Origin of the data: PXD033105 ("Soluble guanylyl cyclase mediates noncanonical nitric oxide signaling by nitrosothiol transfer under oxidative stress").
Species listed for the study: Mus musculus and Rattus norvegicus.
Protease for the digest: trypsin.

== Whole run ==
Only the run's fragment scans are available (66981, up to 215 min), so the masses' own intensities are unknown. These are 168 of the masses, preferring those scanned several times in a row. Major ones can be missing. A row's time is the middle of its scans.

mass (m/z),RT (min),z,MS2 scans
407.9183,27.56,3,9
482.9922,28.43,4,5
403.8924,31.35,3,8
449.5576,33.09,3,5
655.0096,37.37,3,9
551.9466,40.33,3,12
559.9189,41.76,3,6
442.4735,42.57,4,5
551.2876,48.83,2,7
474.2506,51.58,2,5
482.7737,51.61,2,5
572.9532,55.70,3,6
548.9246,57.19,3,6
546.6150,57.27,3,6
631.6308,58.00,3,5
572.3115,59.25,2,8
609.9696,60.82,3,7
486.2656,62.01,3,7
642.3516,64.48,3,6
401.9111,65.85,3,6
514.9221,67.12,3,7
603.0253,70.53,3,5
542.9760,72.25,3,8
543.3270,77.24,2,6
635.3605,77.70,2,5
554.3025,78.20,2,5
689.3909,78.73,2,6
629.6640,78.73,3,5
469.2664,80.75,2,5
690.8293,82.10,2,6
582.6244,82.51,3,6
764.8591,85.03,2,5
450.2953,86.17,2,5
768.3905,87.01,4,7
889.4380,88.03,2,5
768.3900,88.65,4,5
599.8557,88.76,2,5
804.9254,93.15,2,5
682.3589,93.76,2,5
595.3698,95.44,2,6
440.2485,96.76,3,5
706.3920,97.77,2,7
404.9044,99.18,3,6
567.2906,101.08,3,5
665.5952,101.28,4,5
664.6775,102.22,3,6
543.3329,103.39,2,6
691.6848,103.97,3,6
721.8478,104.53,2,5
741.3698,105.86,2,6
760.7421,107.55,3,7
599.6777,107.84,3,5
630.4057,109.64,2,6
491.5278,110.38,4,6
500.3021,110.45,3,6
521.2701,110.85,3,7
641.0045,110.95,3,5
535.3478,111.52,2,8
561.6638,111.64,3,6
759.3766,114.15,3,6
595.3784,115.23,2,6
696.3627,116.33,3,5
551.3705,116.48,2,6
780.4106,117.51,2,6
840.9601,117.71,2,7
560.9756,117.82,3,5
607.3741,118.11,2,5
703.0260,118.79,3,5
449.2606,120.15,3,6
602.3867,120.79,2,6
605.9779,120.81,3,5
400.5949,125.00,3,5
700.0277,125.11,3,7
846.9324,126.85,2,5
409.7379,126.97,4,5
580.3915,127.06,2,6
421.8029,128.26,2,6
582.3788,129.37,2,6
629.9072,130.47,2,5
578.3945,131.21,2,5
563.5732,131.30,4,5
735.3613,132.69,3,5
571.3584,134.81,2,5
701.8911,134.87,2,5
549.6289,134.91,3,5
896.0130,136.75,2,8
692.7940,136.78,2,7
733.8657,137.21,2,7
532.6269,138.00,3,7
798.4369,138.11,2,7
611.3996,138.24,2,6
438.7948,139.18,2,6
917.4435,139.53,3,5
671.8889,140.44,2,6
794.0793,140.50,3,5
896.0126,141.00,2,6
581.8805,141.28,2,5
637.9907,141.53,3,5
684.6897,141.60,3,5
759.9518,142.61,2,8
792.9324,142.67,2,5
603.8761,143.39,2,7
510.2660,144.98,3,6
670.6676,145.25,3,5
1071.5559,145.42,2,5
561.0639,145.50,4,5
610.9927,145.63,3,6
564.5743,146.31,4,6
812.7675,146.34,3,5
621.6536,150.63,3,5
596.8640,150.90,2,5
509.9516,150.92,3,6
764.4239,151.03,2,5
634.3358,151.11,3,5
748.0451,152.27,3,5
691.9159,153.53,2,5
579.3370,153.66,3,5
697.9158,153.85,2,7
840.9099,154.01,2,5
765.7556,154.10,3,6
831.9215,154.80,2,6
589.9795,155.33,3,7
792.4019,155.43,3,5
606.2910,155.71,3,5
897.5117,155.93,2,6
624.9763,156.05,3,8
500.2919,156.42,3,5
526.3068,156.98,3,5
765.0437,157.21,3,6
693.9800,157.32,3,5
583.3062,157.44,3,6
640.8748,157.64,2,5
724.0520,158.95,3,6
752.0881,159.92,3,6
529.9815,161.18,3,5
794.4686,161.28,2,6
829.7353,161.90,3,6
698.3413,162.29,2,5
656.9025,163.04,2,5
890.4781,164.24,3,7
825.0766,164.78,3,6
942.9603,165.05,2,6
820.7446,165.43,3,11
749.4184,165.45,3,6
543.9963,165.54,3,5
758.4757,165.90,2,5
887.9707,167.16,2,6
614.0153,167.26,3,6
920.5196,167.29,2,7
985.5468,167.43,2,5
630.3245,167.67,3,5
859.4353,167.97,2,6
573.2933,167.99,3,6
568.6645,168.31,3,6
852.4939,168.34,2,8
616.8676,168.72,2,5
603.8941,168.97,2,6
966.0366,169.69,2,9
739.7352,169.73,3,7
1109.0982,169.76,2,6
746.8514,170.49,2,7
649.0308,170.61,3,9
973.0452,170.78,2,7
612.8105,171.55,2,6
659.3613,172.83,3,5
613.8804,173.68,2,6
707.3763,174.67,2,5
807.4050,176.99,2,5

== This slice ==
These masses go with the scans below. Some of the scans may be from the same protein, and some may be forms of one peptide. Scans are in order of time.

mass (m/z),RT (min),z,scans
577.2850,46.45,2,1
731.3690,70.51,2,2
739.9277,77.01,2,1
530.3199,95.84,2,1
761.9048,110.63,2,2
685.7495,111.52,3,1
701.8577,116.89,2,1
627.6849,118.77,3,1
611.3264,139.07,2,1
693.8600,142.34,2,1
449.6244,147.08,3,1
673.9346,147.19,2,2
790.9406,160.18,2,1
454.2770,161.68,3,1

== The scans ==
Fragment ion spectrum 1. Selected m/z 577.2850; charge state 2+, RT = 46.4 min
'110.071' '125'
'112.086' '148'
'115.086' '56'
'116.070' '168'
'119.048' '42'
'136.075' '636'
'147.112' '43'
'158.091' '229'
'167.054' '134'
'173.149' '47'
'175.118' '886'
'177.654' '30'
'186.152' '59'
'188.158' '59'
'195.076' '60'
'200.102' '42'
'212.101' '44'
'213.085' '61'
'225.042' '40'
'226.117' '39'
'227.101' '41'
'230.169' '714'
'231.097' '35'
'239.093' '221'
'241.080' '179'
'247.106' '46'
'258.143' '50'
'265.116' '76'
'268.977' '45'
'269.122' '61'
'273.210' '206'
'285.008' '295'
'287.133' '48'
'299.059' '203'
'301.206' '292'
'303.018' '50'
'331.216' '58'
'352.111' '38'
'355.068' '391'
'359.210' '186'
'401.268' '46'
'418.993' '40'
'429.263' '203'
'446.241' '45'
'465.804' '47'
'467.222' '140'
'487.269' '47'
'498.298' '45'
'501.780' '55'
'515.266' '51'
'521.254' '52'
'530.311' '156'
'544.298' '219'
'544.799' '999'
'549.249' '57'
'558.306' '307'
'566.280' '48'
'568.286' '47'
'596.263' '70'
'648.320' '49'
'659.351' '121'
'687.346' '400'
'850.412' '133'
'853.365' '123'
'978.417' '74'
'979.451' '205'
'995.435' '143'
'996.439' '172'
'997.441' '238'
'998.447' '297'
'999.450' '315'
Labelled peaks:
175.118,y1
467.222,y3
596.263,y4
853.365,y6
301.206,b1
429.263,b2
558.306,b3
687.346,b4
850.412,b5
979.451,b6
158.091,y1-NH3
287.133,y2-NH3
273.210,a1
401.268,a2
530.311,a3
659.351,a4
112.086,immonium R-NH3
136.075,immonium Y
230.169,whole tag
Plausible peptides: {"(tmt)-AQEEYER": 0.99}
Source protein: Uncharacterized protein C11orf87 homolog (Q569A3, Rattus norvegicus) (or a close relative)

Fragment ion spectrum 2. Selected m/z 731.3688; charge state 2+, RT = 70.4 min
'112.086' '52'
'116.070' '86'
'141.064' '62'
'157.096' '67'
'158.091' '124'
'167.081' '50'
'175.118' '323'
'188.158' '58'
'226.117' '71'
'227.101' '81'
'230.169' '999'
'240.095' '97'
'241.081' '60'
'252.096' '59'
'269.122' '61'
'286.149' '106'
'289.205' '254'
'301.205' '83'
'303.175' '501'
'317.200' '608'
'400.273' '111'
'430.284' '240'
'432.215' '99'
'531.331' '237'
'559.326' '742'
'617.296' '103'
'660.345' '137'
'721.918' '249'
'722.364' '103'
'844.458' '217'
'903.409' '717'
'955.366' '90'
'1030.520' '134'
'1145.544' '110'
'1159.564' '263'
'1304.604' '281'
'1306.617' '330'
Labelled peaks:
175.118,y1
303.175,y2
432.215,y3
903.409,y8
1145.544,y10
317.200,b1
430.284,b2
559.326,b3
844.458,b6
1030.520,b8
1159.564,b9
158.091,y1-NH3
286.149,y2-NH3
289.205,a1
531.331,a3
722.364,precursor-H2O 2+
227.101,int. EP
112.086,immonium R-NH3
230.169,whole tag
Plausible peptides: {"(tmt)-SLEPSTGEEQR": 0.99}
Source protein: tRNA methyltransferase 10 homolog C (Trmt10c, Q5U2R4, Rattus norvegicus)

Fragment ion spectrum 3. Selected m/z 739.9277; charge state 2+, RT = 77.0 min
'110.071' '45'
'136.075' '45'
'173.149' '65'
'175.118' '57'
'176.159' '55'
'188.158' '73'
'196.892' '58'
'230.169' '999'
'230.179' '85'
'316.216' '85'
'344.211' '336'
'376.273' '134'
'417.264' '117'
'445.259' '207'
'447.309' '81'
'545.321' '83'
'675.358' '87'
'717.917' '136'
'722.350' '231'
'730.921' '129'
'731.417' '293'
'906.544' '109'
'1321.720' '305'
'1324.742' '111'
Labelled peaks:
376.273,y1
447.309,y2
906.544,y7
344.211,b1
445.259,b2
316.216,a1
417.264,a2
545.321,a3
730.921,precursor-H2O 2+
731.417,precursor-NH3 2+
230.169,whole tag
Plausible peptides: {"(tmt)-NTQTGTSLAK(tmt)": 0.85}
Source protein: tRNA methyltransferase 10 homolog C (Trmt10c, Q5U2R4, Rattus norvegicus)

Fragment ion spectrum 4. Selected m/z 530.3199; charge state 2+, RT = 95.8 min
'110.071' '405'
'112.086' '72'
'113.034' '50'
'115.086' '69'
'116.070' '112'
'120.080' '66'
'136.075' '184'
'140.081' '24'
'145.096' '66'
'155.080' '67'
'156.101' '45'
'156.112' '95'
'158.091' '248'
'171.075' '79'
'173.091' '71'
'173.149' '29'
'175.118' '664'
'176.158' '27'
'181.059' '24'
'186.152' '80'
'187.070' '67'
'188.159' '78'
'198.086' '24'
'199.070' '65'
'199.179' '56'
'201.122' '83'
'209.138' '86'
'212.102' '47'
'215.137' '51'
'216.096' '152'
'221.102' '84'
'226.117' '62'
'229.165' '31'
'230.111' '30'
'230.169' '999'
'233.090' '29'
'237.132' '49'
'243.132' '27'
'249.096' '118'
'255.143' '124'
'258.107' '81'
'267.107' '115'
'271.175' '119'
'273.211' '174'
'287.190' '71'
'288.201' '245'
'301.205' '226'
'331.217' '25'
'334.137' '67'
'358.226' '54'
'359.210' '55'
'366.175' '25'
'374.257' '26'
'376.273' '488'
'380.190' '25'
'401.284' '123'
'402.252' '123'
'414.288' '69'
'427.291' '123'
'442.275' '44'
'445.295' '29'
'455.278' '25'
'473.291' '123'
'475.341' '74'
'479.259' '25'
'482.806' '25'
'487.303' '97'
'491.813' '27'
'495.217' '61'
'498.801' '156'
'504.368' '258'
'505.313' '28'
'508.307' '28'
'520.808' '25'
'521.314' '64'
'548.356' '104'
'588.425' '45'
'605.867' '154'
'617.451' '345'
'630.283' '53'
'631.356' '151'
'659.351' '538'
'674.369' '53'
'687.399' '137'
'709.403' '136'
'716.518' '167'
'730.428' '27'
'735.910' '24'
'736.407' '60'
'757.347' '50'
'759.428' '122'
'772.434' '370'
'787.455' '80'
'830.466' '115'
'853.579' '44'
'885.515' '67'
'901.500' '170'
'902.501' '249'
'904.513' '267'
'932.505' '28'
Labelled peaks:
175.118,y1
288.201,y2
401.284,y3
759.428,y7
301.205,b1
402.252,b2
473.291,b3
659.351,b5
772.434,b6
885.515,b7
158.091,y1-NH3
271.175,y2-NH3
455.278,b3-H2O
273.211,a1
374.257,a2
445.295,a3
631.356,a5
521.314,precursor-H2O 2+
212.102,int. TAG-H2O
230.111,int. TAG
258.107,int. AGE
112.086,immonium R-NH3
230.169,whole tag
Plausible peptides: {"(tmt)-ATAGELLR": 0.95}
Source protein: Retinol dehydrogenase 14 (Rdh14, A6HAN7, Rattus norvegicus)

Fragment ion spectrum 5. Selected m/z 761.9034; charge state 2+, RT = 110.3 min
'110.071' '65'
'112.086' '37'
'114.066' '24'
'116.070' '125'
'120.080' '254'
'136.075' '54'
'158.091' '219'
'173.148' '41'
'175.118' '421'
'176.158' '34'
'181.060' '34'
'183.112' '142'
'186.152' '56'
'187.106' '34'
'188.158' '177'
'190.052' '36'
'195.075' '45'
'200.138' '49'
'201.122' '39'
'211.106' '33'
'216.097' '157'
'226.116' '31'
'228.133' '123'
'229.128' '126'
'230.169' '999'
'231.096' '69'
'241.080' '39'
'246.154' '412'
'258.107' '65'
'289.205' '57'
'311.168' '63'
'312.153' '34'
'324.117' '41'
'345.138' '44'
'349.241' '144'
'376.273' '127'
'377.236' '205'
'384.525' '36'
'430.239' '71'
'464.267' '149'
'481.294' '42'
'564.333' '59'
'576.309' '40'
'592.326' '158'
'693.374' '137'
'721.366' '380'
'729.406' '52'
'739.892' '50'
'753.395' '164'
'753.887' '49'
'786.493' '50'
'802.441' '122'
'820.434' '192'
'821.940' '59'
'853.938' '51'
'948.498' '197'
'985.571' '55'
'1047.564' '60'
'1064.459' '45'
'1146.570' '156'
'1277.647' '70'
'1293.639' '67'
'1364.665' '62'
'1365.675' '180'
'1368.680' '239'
Labelled peaks:
175.118,y1
246.154,y2
802.441,y7
1146.570,y10
377.236,b1
464.267,b2
592.326,b3
721.366,b4
820.434,b5
948.498,b6
1047.564,b7
1277.647,b9
158.091,y1-NH3
229.128,y2-NH3
349.241,a1
564.333,a3
693.374,a4
753.395,precursor-NH3 2+
183.112,int. VT-H2O
200.138,int. VQ-CO
201.122,int. VT
216.097,int. SQ
228.133,int. VQ
231.096,int. TE
258.107,int. QE
345.138,int. SQE
112.086,immonium R-NH3
120.080,immonium F
230.169,whole tag
Plausible peptides: {"(tmt)-FSQEVQVTEAR": 0.99}
Source protein: Ribonucleoside-diphosphate reductase subunit M2 (Rrm2, Q4KLN6, Rattus norvegicus)

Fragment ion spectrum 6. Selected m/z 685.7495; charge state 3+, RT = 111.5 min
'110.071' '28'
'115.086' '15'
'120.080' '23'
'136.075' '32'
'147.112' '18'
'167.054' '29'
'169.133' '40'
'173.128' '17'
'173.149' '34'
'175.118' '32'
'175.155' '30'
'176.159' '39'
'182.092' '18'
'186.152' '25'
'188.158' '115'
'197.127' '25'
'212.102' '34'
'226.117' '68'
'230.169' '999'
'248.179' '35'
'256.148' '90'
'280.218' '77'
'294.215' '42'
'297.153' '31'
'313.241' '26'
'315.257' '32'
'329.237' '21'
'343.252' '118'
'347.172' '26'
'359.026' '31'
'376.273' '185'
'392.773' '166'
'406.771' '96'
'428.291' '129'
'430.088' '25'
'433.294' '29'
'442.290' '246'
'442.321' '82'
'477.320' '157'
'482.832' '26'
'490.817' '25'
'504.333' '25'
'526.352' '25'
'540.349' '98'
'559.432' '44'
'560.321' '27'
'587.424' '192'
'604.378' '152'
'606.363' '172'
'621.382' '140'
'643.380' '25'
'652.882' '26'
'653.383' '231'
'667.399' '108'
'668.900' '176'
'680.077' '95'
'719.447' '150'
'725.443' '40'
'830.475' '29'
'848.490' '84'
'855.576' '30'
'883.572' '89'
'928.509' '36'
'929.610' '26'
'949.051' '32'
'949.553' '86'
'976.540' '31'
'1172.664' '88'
Labelled peaks:
376.273,y1
477.320,y2
606.363,y3
719.447,y4
848.490,y5
976.540,y6
1172.664,y8
587.424,b1
294.215,b1 2+
406.771,b3 2+
883.572,b4
442.290,b4 2+
490.817,b5 2+
540.349,b6 2+
604.378,b7 2+
668.900,b8 2+
725.443,b9 2+
830.475,y5-H2O
559.432,a1
855.576,a4
680.077,precursor-NH3 3+
297.153,int. PQA
230.169,whole tag
Plausible peptides: {"(tmt)-K(tmt)PQAPVQELETK(tmt)": 0.99}
Source protein: Equilibrative nucleoside transporter 2 (Slc29a2, O54699, Rattus norvegicus)

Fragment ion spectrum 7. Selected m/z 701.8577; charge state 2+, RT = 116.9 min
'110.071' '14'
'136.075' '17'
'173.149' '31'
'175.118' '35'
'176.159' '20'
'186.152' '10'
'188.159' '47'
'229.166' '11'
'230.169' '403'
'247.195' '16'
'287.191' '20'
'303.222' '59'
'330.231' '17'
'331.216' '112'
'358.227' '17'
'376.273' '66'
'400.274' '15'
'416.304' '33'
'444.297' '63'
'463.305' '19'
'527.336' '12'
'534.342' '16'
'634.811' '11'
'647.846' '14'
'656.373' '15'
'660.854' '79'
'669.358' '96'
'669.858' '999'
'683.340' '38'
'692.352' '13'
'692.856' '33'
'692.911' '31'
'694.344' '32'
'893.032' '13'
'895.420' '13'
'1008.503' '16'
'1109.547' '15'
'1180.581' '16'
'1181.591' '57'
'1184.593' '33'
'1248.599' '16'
Labelled peaks:
376.273,y1
463.305,y2
534.342,y3
683.340,y4
331.216,b1
444.297,b2
895.420,y6-CH4SO
1008.503,y7-CH4SO
527.336,b3-CH4SO
656.373,b4-CH4SO
303.222,a1
416.304,a2
669.858,precursor-CH4SO 2+
692.856,precursor-H2O 2+
230.169,whole tag
Plausible peptides: {"(tmt)-TLM(ox)EC(mmts)ASK(tmt)": 0.99}
Source protein: tRNA methyltransferase 10 homolog C (Trmt10c, Q5U2R4, Rattus norvegicus)

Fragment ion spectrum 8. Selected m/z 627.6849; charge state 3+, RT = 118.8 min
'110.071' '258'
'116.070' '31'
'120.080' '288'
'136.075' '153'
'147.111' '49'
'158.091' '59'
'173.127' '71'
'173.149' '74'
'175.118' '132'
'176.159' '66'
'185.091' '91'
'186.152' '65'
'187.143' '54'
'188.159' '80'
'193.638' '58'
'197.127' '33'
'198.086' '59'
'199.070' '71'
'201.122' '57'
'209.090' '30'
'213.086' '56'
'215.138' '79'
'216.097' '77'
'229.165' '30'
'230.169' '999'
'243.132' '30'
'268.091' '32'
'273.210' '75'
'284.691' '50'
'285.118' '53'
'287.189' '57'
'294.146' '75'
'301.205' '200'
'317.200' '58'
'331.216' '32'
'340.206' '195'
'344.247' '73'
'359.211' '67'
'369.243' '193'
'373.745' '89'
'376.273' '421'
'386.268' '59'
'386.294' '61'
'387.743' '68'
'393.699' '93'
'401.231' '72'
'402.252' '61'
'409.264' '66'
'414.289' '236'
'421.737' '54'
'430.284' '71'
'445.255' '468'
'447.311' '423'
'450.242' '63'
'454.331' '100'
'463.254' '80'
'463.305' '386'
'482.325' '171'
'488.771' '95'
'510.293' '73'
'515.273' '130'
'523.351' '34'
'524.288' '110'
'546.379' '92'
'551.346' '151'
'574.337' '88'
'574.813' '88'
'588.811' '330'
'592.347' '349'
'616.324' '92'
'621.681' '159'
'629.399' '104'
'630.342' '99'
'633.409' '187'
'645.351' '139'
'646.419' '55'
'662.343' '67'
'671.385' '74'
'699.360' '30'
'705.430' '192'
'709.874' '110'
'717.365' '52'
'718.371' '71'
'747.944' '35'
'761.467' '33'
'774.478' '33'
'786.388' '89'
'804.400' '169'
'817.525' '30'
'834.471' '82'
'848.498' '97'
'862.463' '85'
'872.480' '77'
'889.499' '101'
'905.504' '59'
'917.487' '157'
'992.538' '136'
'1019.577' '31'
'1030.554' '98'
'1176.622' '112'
Labelled peaks:
376.273,y1
463.305,y2
592.347,y3
705.430,y4
834.471,y5
905.504,y6
992.538,y7
386.268,b1
193.638,b1 2+
646.419,b3
774.478,b4
387.743,b4 2+
889.499,b5
445.255,b5 2+
488.771,b6 2+
524.288,b7 2+
1176.622,b8
588.811,b8 2+
645.351,b9 2+
709.874,b10 2+
574.337,y3-H2O
482.325,b2-NH3
629.399,b3-NH3
872.480,b5-NH3
1030.554,b7-NH3
621.681,precursor-H2O 3+
120.080,immonium F
230.169,whole tag
Plausible peptides: {"(tmt)-RIFQDSAELESK(tmt)": 0.99}
Source protein: Ribonucleoside-diphosphate reductase subunit M2 (Rrm2, Q4KLN6, Rattus norvegicus)

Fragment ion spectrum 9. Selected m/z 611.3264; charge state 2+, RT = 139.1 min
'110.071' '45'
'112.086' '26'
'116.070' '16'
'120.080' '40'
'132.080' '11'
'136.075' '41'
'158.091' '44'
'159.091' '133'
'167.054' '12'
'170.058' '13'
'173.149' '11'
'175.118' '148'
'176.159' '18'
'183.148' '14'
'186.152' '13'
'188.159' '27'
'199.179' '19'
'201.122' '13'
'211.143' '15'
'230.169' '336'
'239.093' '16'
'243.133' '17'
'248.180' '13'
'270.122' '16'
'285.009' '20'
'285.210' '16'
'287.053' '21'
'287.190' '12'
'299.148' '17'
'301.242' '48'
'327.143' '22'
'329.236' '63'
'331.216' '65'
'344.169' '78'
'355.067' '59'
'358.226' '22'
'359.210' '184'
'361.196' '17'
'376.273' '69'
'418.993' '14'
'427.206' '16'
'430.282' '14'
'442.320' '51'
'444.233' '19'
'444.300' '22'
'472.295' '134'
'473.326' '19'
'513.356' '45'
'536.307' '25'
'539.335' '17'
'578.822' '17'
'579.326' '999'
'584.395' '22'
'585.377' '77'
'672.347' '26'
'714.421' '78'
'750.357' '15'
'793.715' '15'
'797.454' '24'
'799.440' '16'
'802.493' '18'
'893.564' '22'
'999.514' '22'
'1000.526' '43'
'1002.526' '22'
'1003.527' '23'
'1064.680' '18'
Labelled peaks:
175.118,y1
361.196,y2
750.357,y5
359.210,b1
472.295,b2
585.377,b3
714.421,b4
158.091,y1-NH3
344.169,y2-NH3
444.233,y3-CH4SO
799.440,y6-CH4SO
797.454,b5-CH4SO
331.216,a1
444.300,a2
579.326,precursor-CH4SO 2+
112.086,immonium R-NH3
159.091,immonium W
230.169,whole tag
Plausible peptides: {"(tmt)-ELIEM(ox)WR": 0.99}
Source protein: tRNA methyltransferase 10 homolog C (Trmt10c, Q5U2R4, Rattus norvegicus)

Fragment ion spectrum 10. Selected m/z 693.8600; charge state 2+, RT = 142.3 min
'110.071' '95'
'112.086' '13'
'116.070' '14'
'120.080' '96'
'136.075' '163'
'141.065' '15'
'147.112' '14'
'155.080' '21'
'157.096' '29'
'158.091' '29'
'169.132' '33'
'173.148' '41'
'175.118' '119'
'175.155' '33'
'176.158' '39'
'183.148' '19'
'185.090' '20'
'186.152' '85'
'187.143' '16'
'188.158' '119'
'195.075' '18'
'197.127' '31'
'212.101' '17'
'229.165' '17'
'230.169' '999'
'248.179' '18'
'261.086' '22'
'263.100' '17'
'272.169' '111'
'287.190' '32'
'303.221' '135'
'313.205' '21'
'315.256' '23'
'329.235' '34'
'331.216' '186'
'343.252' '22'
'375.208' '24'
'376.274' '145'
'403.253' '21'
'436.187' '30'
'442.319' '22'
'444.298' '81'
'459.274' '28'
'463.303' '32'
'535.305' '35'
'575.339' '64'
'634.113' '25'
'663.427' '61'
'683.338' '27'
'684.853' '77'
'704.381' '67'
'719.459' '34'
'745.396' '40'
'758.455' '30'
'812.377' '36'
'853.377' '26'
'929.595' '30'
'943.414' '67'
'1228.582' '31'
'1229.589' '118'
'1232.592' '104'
Compared with scan 7, this peptide measures about 16.00 Da lighter. Recurring here: scan 7's b1, b2, y1, y2 and y4.
Labelled peaks:
376.274,y1
463.303,y2
683.338,y4
812.377,y5
943.414,y6
331.216,b1
444.298,b2
575.339,b3
704.381,b4
853.377,b5
303.221,a1
684.853,precursor-H2O 2+
230.169,whole tag
Plausible peptides: {"(tmt)-TLMEC(mmts)ASK(tmt)": 0.99}
Source protein: tRNA methyltransferase 10 homolog C (Trmt10c, Q5U2R4, Rattus norvegicus)

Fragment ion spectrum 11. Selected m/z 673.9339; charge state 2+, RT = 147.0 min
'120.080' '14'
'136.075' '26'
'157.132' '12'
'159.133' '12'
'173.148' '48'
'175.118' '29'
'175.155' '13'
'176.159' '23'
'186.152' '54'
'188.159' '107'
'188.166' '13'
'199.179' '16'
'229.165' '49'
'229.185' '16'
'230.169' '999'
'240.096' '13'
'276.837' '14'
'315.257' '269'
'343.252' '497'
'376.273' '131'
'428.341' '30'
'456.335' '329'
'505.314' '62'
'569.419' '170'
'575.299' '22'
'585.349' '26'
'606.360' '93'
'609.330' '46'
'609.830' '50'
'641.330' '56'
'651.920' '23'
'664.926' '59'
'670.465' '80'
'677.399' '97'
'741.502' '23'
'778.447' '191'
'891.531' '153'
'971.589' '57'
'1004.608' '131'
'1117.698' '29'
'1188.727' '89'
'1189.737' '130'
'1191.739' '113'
Labelled peaks:
376.273,y1
505.314,y2
606.360,y3
677.399,y4
778.447,y5
891.531,y6
1004.608,y7
343.252,b1
456.335,b2
569.419,b3
670.465,b4
741.502,b5
971.589,b7
315.257,a1
428.341,a2
664.926,precursor-H2O 2+
230.169,whole tag
Plausible peptides: {"(tmt)-LLLTATEK(tmt)": 0.99}
Source protein: tRNA methyltransferase 10 homolog C (Trmt10c, Q5U2R4, Rattus norvegicus)

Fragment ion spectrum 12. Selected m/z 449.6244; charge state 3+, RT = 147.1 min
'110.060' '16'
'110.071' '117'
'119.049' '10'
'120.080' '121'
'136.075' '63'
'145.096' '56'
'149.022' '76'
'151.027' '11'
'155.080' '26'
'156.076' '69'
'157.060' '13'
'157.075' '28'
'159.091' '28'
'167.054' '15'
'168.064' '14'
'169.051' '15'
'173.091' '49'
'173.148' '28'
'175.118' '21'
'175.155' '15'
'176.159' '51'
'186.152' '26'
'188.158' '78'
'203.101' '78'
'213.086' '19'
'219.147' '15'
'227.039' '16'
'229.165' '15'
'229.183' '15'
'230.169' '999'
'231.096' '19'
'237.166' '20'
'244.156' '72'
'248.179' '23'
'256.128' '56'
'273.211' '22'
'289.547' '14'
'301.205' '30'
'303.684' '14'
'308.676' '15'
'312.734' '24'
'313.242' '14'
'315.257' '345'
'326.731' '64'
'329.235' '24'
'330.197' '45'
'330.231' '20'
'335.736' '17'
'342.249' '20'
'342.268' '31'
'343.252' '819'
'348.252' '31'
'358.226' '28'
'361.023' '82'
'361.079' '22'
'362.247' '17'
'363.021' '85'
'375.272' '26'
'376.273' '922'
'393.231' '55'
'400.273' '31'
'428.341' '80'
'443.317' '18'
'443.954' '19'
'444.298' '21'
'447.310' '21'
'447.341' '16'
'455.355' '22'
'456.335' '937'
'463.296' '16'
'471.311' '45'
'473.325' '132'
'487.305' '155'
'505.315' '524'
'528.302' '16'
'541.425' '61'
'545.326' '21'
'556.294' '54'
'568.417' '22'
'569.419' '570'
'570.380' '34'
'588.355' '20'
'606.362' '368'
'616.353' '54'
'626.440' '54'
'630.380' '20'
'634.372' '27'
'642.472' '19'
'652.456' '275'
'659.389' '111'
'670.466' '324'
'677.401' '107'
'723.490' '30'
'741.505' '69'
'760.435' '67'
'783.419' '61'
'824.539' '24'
The same neutral mass as scan 11, at another charge and at about the same time. The peaks in common include scan 11's b2, b3, b4, b5, y1, y2, y3 and y4.
Labelled peaks:
376.273,y1
505.315,y2
606.362,y3
303.684,y3 2+
677.401,y4
343.252,b1
456.335,b2
569.419,b3
670.466,b4
741.505,b5
487.305,y2-H2O
244.156,y2-H2O 2+
588.355,y3-H2O
659.389,y4-H2O
330.197,y4-H2O 2+
760.435,y5-H2O
652.456,b4-H2O
723.490,b5-H2O
824.539,b6-H2O
315.257,a1
428.341,a2
541.425,a3
642.472,a4
145.096,int. TA-CO
155.080,int. TA-H2O
173.091,int. TA
203.101,int. TE-CO
213.086,int. TE-H2O
231.096,int. TE
230.169,whole tag
Plausible peptides: {"(tmt)-LLLTATEK(tmt)": 0.99}
Source protein: tRNA methyltransferase 10 homolog C (Trmt10c, Q5U2R4, Rattus norvegicus)

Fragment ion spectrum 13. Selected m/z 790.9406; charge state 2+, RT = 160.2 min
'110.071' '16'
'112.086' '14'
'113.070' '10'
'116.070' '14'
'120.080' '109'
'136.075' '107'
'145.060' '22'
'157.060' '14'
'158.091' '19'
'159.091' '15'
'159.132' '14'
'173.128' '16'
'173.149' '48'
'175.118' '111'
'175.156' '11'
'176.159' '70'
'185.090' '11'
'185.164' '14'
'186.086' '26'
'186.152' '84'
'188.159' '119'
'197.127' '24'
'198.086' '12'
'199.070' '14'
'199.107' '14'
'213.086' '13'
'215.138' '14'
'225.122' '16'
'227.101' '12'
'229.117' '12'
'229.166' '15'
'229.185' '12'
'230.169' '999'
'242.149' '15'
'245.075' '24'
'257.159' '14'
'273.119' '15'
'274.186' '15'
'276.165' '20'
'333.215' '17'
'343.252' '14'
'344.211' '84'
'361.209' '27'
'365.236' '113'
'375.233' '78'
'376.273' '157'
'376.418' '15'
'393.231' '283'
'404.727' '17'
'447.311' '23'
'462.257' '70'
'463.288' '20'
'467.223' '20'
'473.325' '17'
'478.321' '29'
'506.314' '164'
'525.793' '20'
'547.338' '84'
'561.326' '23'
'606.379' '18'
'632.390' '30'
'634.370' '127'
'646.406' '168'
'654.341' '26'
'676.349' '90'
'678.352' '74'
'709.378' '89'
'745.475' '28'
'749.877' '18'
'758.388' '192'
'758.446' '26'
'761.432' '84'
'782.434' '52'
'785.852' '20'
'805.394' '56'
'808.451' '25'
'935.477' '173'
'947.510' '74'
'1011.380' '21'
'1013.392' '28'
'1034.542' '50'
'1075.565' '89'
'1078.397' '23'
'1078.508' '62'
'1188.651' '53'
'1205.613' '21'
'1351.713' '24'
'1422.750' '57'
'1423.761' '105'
Labelled peaks:
376.273,y1
547.338,y3
646.406,y4
761.432,y5
947.510,y6
1075.565,y7
1188.651,y8
393.231,b1
506.314,b2
634.370,b3
935.477,b5
1034.542,b6
1205.613,b8
365.236,a1
478.321,a2
606.379,a3
782.434,precursor-NH3 2+
136.075,immonium Y
159.091,immonium W
230.169,whole tag
Plausible peptides: {"(tmt)-YLQWDVGNK(tmt)": 0.99}
Source protein: tRNA methyltransferase 10 homolog C (Trmt10c, Q5U2R4, Rattus norvegicus)

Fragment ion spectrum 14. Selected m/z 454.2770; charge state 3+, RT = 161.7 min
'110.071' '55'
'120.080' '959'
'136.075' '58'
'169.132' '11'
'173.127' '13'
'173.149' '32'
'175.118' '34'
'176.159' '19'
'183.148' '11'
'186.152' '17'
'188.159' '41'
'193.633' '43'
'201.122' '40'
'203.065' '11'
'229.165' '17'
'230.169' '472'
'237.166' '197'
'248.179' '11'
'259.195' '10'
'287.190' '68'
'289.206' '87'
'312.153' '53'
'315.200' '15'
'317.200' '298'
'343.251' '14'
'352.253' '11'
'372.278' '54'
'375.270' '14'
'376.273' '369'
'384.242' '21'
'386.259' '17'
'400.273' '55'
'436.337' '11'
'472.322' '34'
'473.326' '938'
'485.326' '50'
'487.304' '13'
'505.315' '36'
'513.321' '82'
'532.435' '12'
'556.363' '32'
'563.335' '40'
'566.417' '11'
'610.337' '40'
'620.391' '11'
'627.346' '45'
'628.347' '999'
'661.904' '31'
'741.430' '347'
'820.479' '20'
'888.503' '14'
Labelled peaks:
376.273,y1
473.326,y2
237.166,y2 2+
620.391,y3
317.200,b1
513.321,b3
628.347,b4
741.430,b5
888.503,b6
610.337,b4-H2O
289.206,a1
386.259,a2
485.326,a3
312.153,int. PVD
120.080,immonium F
230.169,whole tag
Plausible peptides: {"(tmt)-SPVDLFPK(tmt)": 0.99}
Source protein: tRNA methyltransferase 10 homolog C (Trmt10c, Q5U2R4, Rattus norvegicus)

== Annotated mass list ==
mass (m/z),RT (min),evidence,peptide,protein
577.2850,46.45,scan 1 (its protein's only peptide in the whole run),(tmt)-AQEEYER,Uncharacterized protein C11orf87 homolog (Q569A3) (or a close relative) (rests on one peptide)
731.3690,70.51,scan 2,(tmt)-SLEPSTGEEQR,Trmt10c
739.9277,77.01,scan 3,(tmt)-NTQTGTSLAK(tmt),Trmt10c
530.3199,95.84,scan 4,(tmt)-ATAGELLR,Rdh14
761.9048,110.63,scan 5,(tmt)-FSQEVQVTEAR,Rrm2
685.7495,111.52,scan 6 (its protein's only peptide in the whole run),(tmt)-K(tmt)PQAPVQELETK(tmt),Slc29a2 (rests on one peptide)
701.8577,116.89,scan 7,(tmt)-TLM(ox)EC(mmts)ASK(tmt),Trmt10c
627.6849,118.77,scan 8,(tmt)-RIFQDSAELESK(tmt),Rrm2
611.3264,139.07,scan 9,(tmt)-ELIEM(ox)WR,Trmt10c
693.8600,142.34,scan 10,(tmt)-TLMEC(mmts)ASK(tmt),Trmt10c
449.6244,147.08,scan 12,(tmt)-LLLTATEK(tmt),Trmt10c
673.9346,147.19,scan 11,(tmt)-LLLTATEK(tmt),Trmt10c
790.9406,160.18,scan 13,(tmt)-YLQWDVGNK(tmt),Trmt10c
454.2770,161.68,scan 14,(tmt)-SPVDLFPK(tmt),Trmt10c

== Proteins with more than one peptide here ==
- Scans 2, 3, 7, 9, 10, 11, 12, 13 and 14: 7 peptides of tRNA methyltransferase 10 homolog C (Trmt10c, Q5U2R4, Rattus norvegicus). These scans cover residues 91-97, 114-121, 160-170, 264-279, 311-320 and 336-344 of its 414 residues.
- Scans 5 and 8: 2 peptides of Ribonucleoside-diphosphate reductase subunit M2 (Rrm2, Q4KLN6, Rattus norvegicus). These scans cover residues 50-61 and 150-160 of its 390 residues.